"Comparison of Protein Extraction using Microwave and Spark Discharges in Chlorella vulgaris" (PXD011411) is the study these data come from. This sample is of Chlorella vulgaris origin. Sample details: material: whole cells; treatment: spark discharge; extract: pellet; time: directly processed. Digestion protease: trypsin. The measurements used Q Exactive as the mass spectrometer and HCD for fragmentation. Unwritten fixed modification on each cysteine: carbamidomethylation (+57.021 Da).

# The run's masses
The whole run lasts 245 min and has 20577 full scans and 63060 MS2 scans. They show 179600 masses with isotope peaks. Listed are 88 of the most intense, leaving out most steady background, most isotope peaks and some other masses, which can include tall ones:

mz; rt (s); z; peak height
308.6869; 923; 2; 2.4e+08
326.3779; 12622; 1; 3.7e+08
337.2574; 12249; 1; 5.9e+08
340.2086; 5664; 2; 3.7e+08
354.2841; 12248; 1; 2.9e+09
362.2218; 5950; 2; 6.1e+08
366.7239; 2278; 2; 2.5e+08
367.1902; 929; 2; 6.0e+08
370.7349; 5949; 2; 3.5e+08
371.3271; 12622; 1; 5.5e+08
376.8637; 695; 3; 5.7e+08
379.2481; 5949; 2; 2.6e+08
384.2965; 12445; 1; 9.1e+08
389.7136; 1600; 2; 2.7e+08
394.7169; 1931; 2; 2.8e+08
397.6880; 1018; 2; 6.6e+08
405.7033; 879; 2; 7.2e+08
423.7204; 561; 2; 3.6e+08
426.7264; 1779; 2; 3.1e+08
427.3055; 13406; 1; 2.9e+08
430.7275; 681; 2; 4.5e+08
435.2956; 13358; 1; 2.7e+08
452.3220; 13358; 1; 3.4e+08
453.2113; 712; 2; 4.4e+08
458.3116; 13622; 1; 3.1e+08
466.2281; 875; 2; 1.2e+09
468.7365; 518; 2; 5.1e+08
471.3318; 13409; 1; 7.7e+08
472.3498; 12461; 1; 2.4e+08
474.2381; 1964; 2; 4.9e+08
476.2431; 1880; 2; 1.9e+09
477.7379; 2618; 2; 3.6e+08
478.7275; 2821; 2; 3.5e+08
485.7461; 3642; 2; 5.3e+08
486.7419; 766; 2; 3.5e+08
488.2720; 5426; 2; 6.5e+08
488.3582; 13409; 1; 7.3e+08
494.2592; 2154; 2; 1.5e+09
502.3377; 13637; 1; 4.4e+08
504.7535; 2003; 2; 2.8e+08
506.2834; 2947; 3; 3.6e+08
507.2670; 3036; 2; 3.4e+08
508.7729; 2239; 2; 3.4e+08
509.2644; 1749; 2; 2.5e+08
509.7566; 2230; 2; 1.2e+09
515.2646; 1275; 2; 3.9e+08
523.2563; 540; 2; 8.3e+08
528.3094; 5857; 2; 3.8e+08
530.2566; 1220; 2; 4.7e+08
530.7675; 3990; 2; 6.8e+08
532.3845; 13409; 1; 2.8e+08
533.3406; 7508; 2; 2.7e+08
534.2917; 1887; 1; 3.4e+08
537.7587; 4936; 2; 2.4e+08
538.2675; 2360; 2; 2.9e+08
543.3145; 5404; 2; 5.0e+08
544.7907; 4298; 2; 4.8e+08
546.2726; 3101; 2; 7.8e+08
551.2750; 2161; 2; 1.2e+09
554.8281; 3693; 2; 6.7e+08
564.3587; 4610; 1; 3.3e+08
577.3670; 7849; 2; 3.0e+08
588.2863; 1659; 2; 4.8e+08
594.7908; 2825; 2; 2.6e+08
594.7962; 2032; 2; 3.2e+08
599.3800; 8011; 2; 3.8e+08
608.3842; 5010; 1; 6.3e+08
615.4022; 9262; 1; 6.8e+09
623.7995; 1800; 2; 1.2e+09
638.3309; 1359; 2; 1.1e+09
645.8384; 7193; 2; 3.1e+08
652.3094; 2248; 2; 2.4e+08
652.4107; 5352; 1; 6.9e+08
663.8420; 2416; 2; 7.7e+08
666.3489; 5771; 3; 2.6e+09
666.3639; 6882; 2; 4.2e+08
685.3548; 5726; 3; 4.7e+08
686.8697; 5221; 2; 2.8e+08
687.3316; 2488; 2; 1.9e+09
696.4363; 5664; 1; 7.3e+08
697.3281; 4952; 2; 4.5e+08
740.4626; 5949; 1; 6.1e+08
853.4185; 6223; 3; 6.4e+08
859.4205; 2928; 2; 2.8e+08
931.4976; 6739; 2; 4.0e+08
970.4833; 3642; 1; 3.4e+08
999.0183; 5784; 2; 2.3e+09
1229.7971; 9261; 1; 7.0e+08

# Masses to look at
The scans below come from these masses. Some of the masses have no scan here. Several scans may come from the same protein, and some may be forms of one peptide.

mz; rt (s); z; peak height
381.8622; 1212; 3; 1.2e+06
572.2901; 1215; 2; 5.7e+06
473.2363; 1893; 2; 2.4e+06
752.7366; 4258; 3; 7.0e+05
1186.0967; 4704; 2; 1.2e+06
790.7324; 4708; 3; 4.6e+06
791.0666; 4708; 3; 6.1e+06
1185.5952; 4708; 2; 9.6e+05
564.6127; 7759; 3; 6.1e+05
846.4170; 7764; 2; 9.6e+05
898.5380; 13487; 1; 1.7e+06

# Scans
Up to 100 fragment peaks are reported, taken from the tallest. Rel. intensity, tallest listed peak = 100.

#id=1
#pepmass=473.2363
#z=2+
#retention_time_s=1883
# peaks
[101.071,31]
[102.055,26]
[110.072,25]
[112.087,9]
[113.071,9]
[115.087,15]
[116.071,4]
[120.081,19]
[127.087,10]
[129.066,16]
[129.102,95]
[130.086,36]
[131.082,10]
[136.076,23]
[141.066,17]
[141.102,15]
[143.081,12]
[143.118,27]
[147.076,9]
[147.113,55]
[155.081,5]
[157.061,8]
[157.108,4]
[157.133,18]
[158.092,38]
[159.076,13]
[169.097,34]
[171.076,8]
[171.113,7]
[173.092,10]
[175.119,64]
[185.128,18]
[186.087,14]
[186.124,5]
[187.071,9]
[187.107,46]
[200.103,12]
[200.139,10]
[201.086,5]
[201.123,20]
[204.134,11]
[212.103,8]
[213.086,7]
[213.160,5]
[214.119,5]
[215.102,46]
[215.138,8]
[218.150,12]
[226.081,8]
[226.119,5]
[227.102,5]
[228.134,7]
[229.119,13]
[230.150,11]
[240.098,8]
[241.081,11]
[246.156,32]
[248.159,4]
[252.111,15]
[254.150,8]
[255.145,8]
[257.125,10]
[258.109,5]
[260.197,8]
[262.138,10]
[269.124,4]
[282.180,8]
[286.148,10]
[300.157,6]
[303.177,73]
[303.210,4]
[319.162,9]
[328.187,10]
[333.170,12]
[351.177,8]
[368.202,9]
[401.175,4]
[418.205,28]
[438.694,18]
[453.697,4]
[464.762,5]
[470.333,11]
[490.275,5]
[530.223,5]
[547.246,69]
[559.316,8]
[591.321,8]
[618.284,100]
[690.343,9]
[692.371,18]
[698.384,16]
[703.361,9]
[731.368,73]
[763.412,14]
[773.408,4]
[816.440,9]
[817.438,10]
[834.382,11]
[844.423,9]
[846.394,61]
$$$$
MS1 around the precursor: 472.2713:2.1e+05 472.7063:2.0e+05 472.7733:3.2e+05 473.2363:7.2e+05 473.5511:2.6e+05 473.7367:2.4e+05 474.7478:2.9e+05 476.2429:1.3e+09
Candidate peptides:
1. VDLAEDGAR (prob. 0.99)
Source protein: Uncharacterized protein (D9Q98_004506, A0A9D4TR31)
Marked peaks: 102.055 immonium E | 112.087 immonium R-NH3 | 157.108 y1-H2O | 158.092 y1-NH3 | 175.119 y1 | 187.107 a2 | 215.102 b2 | 246.156 y2 | 286.148 y3-NH3 | 300.157 int DLA | 303.177 y3 | 328.187 b3 | 401.175 y4-NH3 | 418.205 y4 | 530.223 y5-NH3 | 547.246 y5 | 618.284 y6 | 731.368 y7 | 846.394 y8

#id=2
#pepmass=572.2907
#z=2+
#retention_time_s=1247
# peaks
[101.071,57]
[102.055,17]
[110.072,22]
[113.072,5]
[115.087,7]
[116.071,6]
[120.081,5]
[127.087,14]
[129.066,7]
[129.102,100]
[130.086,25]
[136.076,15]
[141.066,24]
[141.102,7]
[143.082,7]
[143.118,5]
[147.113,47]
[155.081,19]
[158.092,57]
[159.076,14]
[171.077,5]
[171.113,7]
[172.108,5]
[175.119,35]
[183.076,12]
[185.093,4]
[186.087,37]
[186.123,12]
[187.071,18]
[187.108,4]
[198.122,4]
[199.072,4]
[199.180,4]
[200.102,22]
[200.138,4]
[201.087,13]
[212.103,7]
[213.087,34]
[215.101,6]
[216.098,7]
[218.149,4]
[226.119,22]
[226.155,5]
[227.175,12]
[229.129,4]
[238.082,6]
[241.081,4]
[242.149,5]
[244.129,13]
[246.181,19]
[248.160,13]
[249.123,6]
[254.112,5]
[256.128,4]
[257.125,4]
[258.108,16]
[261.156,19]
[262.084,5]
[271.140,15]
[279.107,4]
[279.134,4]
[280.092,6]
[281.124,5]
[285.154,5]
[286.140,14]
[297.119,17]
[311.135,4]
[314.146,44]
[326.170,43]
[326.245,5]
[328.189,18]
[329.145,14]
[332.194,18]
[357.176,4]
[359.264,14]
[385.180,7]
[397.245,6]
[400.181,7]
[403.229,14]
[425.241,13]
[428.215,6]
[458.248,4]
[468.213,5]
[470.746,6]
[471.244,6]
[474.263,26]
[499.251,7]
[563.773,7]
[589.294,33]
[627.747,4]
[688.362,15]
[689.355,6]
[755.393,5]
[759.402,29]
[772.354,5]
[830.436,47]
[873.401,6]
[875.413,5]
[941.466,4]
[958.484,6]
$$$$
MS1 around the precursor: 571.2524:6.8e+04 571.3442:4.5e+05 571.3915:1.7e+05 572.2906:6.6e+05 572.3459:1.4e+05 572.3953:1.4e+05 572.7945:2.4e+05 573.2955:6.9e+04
Candidate peptides:
1. NAQAAVDAAANK (prob. 0.99)
Source protein: Uncharacterized protein (D9Q98_001401, A0A9D4U1B4)
Marked peaks: 101.071 immonium Q | 129.102 y1-H2O | 130.086 y1-NH3 | 147.113 y1 | 158.092 a2 | 186.087 b2 | 242.149 int AAV | 244.129 y2-NH3 | 257.125 int AAN | 258.108 int DAA | 261.156 y2 | 271.140 int AQA | 286.140 int AVD | 297.119 b3-NH3 | 314.146 b3 | 329.145 int DAAA | 332.194 y3 | 357.176 int AAVD | 385.180 b4 | 403.229 y4 | 470.746 y10-H2O++ | 471.244 y10-H2O++ isotope | 474.263 y5 | 563.773 parent-NH3++ | 589.294 y6 | 688.362 y7 | 759.402 y8 | 830.436 y9 | 941.466 y10-NH3 | 958.484 y10

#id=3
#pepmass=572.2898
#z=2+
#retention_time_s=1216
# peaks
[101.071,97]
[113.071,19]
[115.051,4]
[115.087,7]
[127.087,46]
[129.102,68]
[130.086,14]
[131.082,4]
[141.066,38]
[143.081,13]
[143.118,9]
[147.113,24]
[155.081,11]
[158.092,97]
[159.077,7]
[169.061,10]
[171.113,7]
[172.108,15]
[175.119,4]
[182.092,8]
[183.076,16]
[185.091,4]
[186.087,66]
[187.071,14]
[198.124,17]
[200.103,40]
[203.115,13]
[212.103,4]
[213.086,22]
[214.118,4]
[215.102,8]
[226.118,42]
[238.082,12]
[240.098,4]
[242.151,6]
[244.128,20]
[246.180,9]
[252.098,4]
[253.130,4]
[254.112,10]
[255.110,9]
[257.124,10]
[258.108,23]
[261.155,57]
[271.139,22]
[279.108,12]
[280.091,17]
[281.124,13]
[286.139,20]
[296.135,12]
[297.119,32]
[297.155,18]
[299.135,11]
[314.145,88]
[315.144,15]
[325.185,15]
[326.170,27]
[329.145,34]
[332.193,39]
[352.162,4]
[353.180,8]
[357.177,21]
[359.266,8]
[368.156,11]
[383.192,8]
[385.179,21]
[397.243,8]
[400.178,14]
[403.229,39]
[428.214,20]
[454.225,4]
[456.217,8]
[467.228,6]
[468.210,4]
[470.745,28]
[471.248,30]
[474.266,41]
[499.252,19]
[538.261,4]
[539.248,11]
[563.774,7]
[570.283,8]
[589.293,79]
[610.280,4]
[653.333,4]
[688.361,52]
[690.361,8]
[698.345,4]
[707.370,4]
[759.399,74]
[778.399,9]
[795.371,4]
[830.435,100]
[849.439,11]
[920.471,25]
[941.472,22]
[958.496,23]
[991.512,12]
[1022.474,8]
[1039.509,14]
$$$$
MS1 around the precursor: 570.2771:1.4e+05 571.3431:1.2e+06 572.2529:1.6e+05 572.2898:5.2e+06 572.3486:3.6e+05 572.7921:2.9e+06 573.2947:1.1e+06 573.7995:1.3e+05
Same precursor as scan 2. Recurring here: scan 2's y3, y4, y5, y6, y7, y8, y9 and y10.
Candidate peptides:
1. NAQAAVDAAANK (prob. 0.99)
Source protein: Uncharacterized protein (D9Q98_001401, A0A9D4U1B4)
Marked peaks: 101.071 immonium Q | 115.087 int AA-CO | 129.102 y1-H2O | 130.086 y1-NH3 | 143.081 int AA | 143.118 int AV-CO | 147.113 y1 | 158.092 a2 | 159.077 int DA-CO | 169.061 b2-NH3 | 171.113 int AV | 172.108 int AQ-CO | 186.087 b2 | 187.071 int DA | 200.103 int AQ | 214.118 int AAA | 215.102 int VD | 242.151 int AAV | 244.128 y2-NH3 | 257.124 int AAN | 258.108 int DAA | 261.155 y2 | 271.139 int AQA | 286.139 int AVD | 296.135 b3-H2O | 297.119 b3-NH3 | 314.145 b3 | 329.145 int DAAA | 332.193 y3 | 357.177 int AAVD | 368.156 b4-NH3 | 385.179 b4 | 403.229 y4 | 456.217 b5 | 470.745 y10-H2O++ | 471.248 y10-H2O++ isotope | 474.266 y5 | 538.261 b6-NH3 | 563.774 parent-NH3++ | 589.293 y6 | 688.361 y7 | 759.399 y8 | 830.435 y9 | 941.472 y10-NH3 | 958.496 y10

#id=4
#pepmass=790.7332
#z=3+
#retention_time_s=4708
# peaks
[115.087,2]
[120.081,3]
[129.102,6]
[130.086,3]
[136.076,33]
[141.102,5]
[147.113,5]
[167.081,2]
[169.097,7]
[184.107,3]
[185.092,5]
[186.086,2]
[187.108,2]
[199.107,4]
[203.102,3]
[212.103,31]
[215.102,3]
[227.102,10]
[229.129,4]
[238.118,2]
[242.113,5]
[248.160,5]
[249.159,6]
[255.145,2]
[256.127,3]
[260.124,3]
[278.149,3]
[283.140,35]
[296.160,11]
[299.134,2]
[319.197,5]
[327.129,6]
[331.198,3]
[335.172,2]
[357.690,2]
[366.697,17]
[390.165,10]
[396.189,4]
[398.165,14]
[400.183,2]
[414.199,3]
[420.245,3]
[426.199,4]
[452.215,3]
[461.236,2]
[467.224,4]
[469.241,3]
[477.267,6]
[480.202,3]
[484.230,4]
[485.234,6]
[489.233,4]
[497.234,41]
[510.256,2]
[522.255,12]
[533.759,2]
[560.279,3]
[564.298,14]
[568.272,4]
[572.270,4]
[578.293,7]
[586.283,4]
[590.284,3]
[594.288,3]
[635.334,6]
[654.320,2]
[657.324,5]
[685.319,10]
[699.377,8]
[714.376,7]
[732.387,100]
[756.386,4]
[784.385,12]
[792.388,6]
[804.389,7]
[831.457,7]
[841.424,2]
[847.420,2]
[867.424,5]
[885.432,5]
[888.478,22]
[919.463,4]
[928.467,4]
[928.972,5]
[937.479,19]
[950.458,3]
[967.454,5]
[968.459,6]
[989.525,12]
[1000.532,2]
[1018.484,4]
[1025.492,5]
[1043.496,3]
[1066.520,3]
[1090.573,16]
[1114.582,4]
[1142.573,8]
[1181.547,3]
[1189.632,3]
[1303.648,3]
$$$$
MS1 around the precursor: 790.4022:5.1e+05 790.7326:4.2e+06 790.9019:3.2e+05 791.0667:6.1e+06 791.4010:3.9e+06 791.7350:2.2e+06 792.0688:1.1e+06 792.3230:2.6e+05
Candidate peptides:
1. VDPNAPPTPEYVTTGVPASGTATK (prob. 0.99)
Source protein: Uncharacterized protein (D9Q98_001401, A0A9D4U1B4)
Marked peaks: 129.102 y1-H2O | 130.086 y1-NH3 | 136.076 immonium Y | 141.102 int AP-CO | 147.113 y1 | 169.097 int AP | 184.107 int PN-CO | 185.092 int TT-H2O | 186.086 int NA | 187.108 a2 | 199.107 int PT | 203.102 int TT | 212.103 int PN | 215.102 b2 | 227.102 int PE | 238.118 int PAS-H2O | 242.113 int TTG-H2O | 248.160 y2 | 256.127 int PAS | 260.124 int TTG | 278.149 int PPT-H2O | 283.140 int PNA | 296.160 int PPT | 319.197 y3 | 327.129 int DPN | 357.690 y8-H2O++ | 366.697 y8++ | 390.165 int PEY | 398.165 int DPNA | 414.199 int PASGT | 420.245 y4 | 426.199 b4 | 469.241 a5 | 477.267 y5 | 485.234 int PASGTA | 489.233 int PEYV | 497.234 b5 | 522.255 int PPTPE | 564.298 y6 | 578.293 int PNAPPT | 590.284 int PEYVT | 594.288 b6 | 635.334 y7 | 685.319 int PPTPEY | 714.376 y8-H2O | 732.387 y8 | 792.388 b8 | 831.457 y9 | 888.478 y10 | 928.467 y19-H2O++ | 928.972 y19-NH3++ | 937.479 y19++ | 989.525 y11 | 1018.484 b10 | 1090.573 y12 | 1181.547 b11 | 1189.632 y13

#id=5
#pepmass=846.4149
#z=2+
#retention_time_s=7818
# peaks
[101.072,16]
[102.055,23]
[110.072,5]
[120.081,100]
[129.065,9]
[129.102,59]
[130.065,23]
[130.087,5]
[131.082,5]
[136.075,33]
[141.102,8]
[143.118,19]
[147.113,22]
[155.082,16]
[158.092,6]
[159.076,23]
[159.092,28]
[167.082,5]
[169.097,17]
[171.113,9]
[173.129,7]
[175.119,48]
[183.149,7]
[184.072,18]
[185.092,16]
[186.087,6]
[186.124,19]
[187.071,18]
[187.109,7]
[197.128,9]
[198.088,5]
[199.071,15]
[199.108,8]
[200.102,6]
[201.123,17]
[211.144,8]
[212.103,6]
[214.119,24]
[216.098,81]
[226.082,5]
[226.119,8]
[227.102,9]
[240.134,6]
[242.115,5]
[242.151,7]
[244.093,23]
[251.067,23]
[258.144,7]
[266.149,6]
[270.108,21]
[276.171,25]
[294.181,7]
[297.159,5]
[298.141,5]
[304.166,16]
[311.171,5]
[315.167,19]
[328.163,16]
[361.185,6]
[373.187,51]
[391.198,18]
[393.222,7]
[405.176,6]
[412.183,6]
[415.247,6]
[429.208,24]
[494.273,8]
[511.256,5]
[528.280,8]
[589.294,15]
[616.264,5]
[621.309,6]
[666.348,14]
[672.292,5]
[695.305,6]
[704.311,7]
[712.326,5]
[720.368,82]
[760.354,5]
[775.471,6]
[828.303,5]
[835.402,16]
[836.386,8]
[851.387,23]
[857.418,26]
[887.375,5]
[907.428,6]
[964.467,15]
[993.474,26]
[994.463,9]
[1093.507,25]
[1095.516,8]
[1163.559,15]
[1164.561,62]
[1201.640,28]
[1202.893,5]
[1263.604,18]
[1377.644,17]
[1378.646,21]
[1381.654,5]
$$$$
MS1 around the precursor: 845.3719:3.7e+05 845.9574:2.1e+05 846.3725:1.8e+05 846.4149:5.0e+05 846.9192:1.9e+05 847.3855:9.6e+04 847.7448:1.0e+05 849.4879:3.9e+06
Candidate peptides:
1. TNVNVAELFDEVADR (prob. 0.99)
Source protein: Uncharacterized protein (D9Q98_004506, A0A9D4TR31)
Marked peaks: 102.055 immonium E | 120.081 immonium F | 158.092 y1-NH3 | 175.119 y1 | 198.088 b2-H2O | 199.071 b2-NH3 | 216.098 b2 | 297.159 b3-H2O | 298.141 b3-NH3 | 315.167 b3 | 328.163 int NVN | 361.185 y3 | 412.183 b4-NH3 | 429.208 b4 | 511.256 b5-NH3 | 528.280 b5 | 589.294 y5 | 704.311 y6 | 851.387 y7 | 964.467 y8 | 1093.507 y9 | 1164.561 y10 | 1263.604 y11 | 1377.644 y12 | 1378.646 y12 isotope

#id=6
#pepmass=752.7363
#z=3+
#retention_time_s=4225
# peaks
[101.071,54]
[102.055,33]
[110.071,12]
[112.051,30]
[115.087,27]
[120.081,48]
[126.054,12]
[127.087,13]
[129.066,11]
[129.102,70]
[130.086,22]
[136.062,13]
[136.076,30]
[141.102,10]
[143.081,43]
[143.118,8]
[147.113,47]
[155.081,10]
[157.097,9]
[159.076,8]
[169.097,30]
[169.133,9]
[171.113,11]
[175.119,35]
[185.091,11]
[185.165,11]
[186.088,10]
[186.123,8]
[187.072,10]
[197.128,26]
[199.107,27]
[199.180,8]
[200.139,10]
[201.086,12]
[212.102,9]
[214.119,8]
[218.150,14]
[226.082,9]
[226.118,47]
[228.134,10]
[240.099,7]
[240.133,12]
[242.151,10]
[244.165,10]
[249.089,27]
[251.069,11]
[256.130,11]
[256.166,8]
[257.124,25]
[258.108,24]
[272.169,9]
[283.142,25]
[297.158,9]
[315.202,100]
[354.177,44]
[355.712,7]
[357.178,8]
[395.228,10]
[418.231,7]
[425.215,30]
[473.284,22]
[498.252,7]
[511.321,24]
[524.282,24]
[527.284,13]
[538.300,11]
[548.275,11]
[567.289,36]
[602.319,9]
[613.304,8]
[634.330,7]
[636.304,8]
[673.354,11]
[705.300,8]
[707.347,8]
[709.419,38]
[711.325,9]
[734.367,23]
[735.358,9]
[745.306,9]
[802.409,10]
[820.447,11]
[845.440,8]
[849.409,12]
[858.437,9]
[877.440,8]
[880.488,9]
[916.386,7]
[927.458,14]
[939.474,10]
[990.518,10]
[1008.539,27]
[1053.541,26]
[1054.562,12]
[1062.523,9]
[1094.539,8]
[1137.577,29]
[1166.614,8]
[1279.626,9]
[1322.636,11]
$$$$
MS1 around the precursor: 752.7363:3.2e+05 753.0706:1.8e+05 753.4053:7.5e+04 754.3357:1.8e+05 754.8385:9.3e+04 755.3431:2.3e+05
Candidate peptides:
1. AAAPQQPAGGIQLSEQPTPVPAK (prob. 0.90)
Source protein: Uncharacterized protein (D9Q98_004506, A0A9D4TR31)
Marked peaks: 101.071 immonium Q | 102.055 immonium E | 115.087 a2 | 129.102 y1-H2O | 130.086 y1-NH3 | 143.081 b2 | 147.113 y1 | 186.088 int AGG | 186.123 a3 | 200.139 y2-H2O | 214.119 b3 | 218.150 y2 | 226.118 int PAG | 228.134 int GGI | 240.133 int AAP | 256.166 y5++ | 283.142 int PAGG | 297.158 int APQ | 315.202 y3 | 354.177 int PQQ | 395.228 int PTPV | 425.215 int APQQ | 511.321 y5 | 524.282 int PAGGIQ | 527.284 y10++ | 567.289 b6 | 709.419 y7 | 820.447 y8-NH3 | 849.409 b10 | 1053.541 y10

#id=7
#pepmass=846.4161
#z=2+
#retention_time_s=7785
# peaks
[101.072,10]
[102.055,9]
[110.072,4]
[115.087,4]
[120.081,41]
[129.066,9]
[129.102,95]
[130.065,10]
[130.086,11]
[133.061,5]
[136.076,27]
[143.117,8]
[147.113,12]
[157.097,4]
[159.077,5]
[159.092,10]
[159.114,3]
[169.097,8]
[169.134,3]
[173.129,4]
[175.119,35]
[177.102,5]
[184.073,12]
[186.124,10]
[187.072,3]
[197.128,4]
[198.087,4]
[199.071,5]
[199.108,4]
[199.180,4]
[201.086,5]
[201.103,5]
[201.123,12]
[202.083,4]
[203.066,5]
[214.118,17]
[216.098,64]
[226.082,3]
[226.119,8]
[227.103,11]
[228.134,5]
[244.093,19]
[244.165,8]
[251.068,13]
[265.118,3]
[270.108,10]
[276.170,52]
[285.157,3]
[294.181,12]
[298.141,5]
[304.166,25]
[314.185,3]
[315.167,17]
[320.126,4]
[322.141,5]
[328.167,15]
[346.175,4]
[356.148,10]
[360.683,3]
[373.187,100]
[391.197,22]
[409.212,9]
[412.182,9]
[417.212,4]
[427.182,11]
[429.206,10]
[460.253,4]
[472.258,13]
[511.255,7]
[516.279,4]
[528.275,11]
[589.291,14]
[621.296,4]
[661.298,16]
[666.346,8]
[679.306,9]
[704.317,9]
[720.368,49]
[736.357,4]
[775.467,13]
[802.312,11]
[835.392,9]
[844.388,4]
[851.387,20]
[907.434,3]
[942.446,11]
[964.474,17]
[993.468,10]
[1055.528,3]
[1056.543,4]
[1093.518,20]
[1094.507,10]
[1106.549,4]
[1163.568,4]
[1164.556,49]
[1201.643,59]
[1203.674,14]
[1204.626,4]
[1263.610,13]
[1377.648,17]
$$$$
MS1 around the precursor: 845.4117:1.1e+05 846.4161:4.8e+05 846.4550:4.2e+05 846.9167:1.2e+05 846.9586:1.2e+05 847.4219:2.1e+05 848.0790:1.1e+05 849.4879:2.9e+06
Same precursor as scan 5. Shared peaks include that scan's y5, y6, y7, y8, y9, y10, y11 and y12.
Candidate peptides:
1. TNVNVAELFDEVADR (prob. 0.99)
Source protein: Uncharacterized protein (D9Q98_004506, A0A9D4TR31)
Marked peaks: 102.055 immonium E | 120.081 immonium F | 175.119 y1 | 198.087 b2-H2O | 199.071 b2-NH3 | 216.098 b2 | 285.157 int NVA | 298.141 b3-NH3 | 315.167 b3 | 412.182 b4-NH3 | 429.206 b4 | 460.253 y4 | 511.255 b5-NH3 | 528.275 b5 | 589.291 y5 | 704.317 y6 | 851.387 y7 | 964.474 y8 | 1093.518 y9 | 1164.556 y10 | 1263.610 y11 | 1377.648 y12

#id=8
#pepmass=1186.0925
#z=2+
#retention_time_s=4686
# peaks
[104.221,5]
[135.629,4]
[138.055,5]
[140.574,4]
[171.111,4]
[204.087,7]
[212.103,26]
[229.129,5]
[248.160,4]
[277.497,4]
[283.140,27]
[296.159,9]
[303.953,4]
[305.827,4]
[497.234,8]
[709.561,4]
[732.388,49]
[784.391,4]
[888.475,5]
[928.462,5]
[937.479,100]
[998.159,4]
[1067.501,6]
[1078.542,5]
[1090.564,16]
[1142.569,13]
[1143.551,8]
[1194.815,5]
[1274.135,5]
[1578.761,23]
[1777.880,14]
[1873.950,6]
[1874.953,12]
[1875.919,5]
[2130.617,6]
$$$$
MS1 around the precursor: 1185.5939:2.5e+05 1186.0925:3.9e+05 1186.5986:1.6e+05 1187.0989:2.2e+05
Candidate peptides:
1. VDPNAPPTPEYVTTGVPASGTATK isolated at M+1 (prob. 0.90)
Source protein: Uncharacterized protein (D9Q98_001401, A0A9D4U1B4)
Marked peaks: 212.103 int PN | 248.160 y2 | 283.140 int PNA | 296.159 int PPT | 497.234 b5 | 732.388 y8 | 888.475 y10 | 937.479 y19++ | 1078.542 y22++ | 1090.564 y12 | 1873.950 y19 | 1874.953 y19 isotope | 1875.919 b19-H2O

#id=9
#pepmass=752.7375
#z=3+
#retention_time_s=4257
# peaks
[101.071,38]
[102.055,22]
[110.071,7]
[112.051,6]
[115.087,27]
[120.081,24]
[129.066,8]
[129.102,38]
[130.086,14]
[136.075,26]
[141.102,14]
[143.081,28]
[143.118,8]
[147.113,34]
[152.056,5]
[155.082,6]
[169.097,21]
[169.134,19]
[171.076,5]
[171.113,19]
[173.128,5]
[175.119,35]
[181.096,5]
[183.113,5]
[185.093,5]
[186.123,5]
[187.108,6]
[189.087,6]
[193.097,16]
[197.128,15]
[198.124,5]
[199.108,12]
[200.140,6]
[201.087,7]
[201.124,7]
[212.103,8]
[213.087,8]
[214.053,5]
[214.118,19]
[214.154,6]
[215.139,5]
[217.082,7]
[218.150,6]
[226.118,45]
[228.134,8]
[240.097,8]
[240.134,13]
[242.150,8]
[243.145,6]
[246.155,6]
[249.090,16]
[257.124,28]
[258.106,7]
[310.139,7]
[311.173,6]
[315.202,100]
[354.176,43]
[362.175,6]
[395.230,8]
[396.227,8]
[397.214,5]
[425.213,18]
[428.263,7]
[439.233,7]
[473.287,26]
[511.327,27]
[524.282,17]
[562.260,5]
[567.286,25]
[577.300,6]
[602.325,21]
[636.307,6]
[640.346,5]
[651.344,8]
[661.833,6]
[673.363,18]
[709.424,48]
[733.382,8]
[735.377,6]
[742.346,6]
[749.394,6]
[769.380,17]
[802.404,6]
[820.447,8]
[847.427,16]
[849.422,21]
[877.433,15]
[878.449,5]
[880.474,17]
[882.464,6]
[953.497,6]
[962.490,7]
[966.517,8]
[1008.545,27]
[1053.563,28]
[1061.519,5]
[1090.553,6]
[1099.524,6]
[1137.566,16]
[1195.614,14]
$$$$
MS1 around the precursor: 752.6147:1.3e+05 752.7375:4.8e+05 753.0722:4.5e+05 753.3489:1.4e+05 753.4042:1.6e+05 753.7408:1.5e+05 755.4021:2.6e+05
The same precursor as scan 6. The peaks in common include that scan's b6, b10, y1, y2, y3, y5, y7 and y10.
Candidate peptides:
1. AAAPQQPAGGIQLSEQPTPVPAK (prob. 0.99)
Source protein: Uncharacterized protein (D9Q98_004506, A0A9D4TR31)
Marked peaks: 101.071 immonium Q | 102.055 immonium E | 115.087 a2 | 129.102 y1-H2O | 130.086 y1-NH3 | 143.081 b2 | 147.113 y1 | 186.123 a3 | 200.140 y2-H2O | 201.124 y2-NH3 | 214.118 b3 | 218.150 y2 | 226.118 int PAG | 228.134 int GGI | 240.134 int AAP | 311.173 b4 | 315.202 y3 | 354.176 int PQQ | 395.230 int PTPV | 396.227 int PAGGI | 425.213 int APQQ | 439.233 b5 | 511.327 y5 | 524.282 int PAGGIQ | 567.286 b6 | 709.424 y7 | 735.377 b8 | 820.447 y8-NH3 | 849.422 b10 | 962.490 b11 | 966.517 y9 | 1053.563 y10 | 1090.553 b12

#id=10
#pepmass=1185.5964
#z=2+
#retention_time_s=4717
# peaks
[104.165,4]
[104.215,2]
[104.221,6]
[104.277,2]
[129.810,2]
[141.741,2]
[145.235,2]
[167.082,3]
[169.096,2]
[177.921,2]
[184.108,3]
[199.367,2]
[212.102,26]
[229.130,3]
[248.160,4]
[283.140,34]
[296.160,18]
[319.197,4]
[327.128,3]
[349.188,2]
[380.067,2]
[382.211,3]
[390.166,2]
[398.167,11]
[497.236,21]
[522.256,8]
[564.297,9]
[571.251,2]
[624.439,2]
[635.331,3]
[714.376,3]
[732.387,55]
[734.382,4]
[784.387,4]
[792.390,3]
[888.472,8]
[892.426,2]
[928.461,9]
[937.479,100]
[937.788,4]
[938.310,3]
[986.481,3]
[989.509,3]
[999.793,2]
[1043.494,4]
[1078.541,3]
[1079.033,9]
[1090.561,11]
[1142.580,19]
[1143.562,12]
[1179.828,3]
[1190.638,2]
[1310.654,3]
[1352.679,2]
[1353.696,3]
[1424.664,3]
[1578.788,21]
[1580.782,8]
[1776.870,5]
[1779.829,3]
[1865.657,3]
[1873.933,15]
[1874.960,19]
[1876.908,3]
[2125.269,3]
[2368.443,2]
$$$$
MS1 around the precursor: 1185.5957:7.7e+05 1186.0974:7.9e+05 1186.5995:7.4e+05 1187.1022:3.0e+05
Same neutral mass as scan 4, at another charge and at about the same time. Shared peaks include that scan's y3, y6, y7, y8, y10, y11, y12 and y19++.
Candidate peptides:
1. VDPNAPPTPEYVTTGVPASGTATK (prob. 0.99)
Source protein: Uncharacterized protein (D9Q98_001401, A0A9D4U1B4)
Marked peaks: 169.096 int AP | 184.108 int PN-CO | 212.102 int PN | 248.160 y2 | 283.140 int PNA | 296.160 int PPT | 319.197 y3 | 327.128 int DPN | 390.166 int PEY | 398.167 int DPNA | 497.236 b5 | 564.297 y6 | 635.331 y7 | 714.376 y8-H2O | 732.387 y8 | 792.390 b8 | 888.472 y10 | 928.461 y19-H2O++ | 937.479 y19++ | 989.509 y11 | 1078.541 y22++ | 1090.561 y12 | 1352.679 y14 | 1578.788 y16 | 1776.870 y18 | 1873.933 y19 | 1876.908 b19-NH3

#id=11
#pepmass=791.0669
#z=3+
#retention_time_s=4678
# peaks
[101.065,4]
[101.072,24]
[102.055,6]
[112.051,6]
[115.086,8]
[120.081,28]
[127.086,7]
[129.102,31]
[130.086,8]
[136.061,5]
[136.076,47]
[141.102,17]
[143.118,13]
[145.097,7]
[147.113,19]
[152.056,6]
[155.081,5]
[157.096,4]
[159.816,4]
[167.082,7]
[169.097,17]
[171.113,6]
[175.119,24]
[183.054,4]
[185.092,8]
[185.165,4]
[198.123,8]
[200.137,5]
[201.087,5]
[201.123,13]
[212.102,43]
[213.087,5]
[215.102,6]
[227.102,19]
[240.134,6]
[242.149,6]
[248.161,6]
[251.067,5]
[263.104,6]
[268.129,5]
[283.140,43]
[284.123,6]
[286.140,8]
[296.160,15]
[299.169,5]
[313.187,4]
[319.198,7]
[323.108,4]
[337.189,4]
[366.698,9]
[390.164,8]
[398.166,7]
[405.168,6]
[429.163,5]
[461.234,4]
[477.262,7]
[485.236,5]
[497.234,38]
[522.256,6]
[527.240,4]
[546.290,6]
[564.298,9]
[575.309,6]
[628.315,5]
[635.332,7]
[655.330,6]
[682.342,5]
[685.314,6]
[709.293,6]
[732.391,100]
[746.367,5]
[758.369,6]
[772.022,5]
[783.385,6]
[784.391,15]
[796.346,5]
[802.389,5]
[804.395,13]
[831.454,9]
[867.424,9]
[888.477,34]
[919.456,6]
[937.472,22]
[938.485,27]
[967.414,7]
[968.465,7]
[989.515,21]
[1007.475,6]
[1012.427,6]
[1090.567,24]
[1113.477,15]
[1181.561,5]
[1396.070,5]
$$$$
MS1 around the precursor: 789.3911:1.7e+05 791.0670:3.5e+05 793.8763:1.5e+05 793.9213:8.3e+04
Candidate peptides:
1. VDPNAPPTPEYVTTGVPASGTATK isolated at M+1 (prob. 0.99)
Source protein: Uncharacterized protein (D9Q98_001401, A0A9D4U1B4)
Marked peaks: 102.055 immonium E | 129.102 y1-H2O | 130.086 y1-NH3 | 136.076 immonium Y | 147.113 y1 | 215.102 b2 | 248.161 y2 | 283.140 int PNA | 296.160 int PPT | 319.198 y3 | 366.698 y8++ | 390.164 int PEY | 398.166 int DPNA | 477.262 y5 | 485.236 int PASGTA | 497.234 b5 | 522.256 int PPTPE | 546.290 y6-H2O | 564.298 y6 | 635.332 y7 | 685.314 int PPTPEY | 732.391 y8 | 831.454 y9 | 888.477 y10 | 937.472 y19++ | 989.515 y11 | 1090.567 y12 | 1181.561 b11

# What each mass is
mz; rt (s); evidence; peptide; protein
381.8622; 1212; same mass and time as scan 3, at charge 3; NAQAAVDAAANK; Uncharacterized protein (A0A9D4U1B4)
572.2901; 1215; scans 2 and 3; NAQAAVDAAANK; Uncharacterized protein (A0A9D4U1B4)
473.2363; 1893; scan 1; VDLAEDGAR; Uncharacterized protein (A0A9D4TR31)
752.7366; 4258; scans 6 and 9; AAAPQQPAGGIQLSEQPTPVPAK; Uncharacterized protein (A0A9D4TR31)
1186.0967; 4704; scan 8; VDPNAPPTPEYVTTGVPASGTATK isolated at M+1; Uncharacterized protein (A0A9D4U1B4)
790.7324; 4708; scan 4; VDPNAPPTPEYVTTGVPASGTATK; Uncharacterized protein (A0A9D4U1B4)
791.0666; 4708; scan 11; VDPNAPPTPEYVTTGVPASGTATK isolated at M+1; Uncharacterized protein (A0A9D4U1B4)
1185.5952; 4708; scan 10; VDPNAPPTPEYVTTGVPASGTATK; Uncharacterized protein (A0A9D4U1B4)
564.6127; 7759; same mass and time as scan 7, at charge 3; TNVNVAELFDEVADR; Uncharacterized protein (A0A9D4TR31)
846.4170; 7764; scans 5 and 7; TNVNVAELFDEVADR; Uncharacterized protein (A0A9D4TR31)
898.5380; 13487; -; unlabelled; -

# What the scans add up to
- Scans 1, 5, 6, 7 and 9: 3 peptides of Uncharacterized protein (D9Q98_004506, A0A9D4TR31). These scans cover residues 121-129, 154-168 and 172-194 of its 198 residues.
- Scans 2, 3, 4, 8, 10 and 11: 2 peptides of Uncharacterized protein (D9Q98_001401, A0A9D4U1B4). These scans cover residues 16-39 and 171-182 of its 308 residues.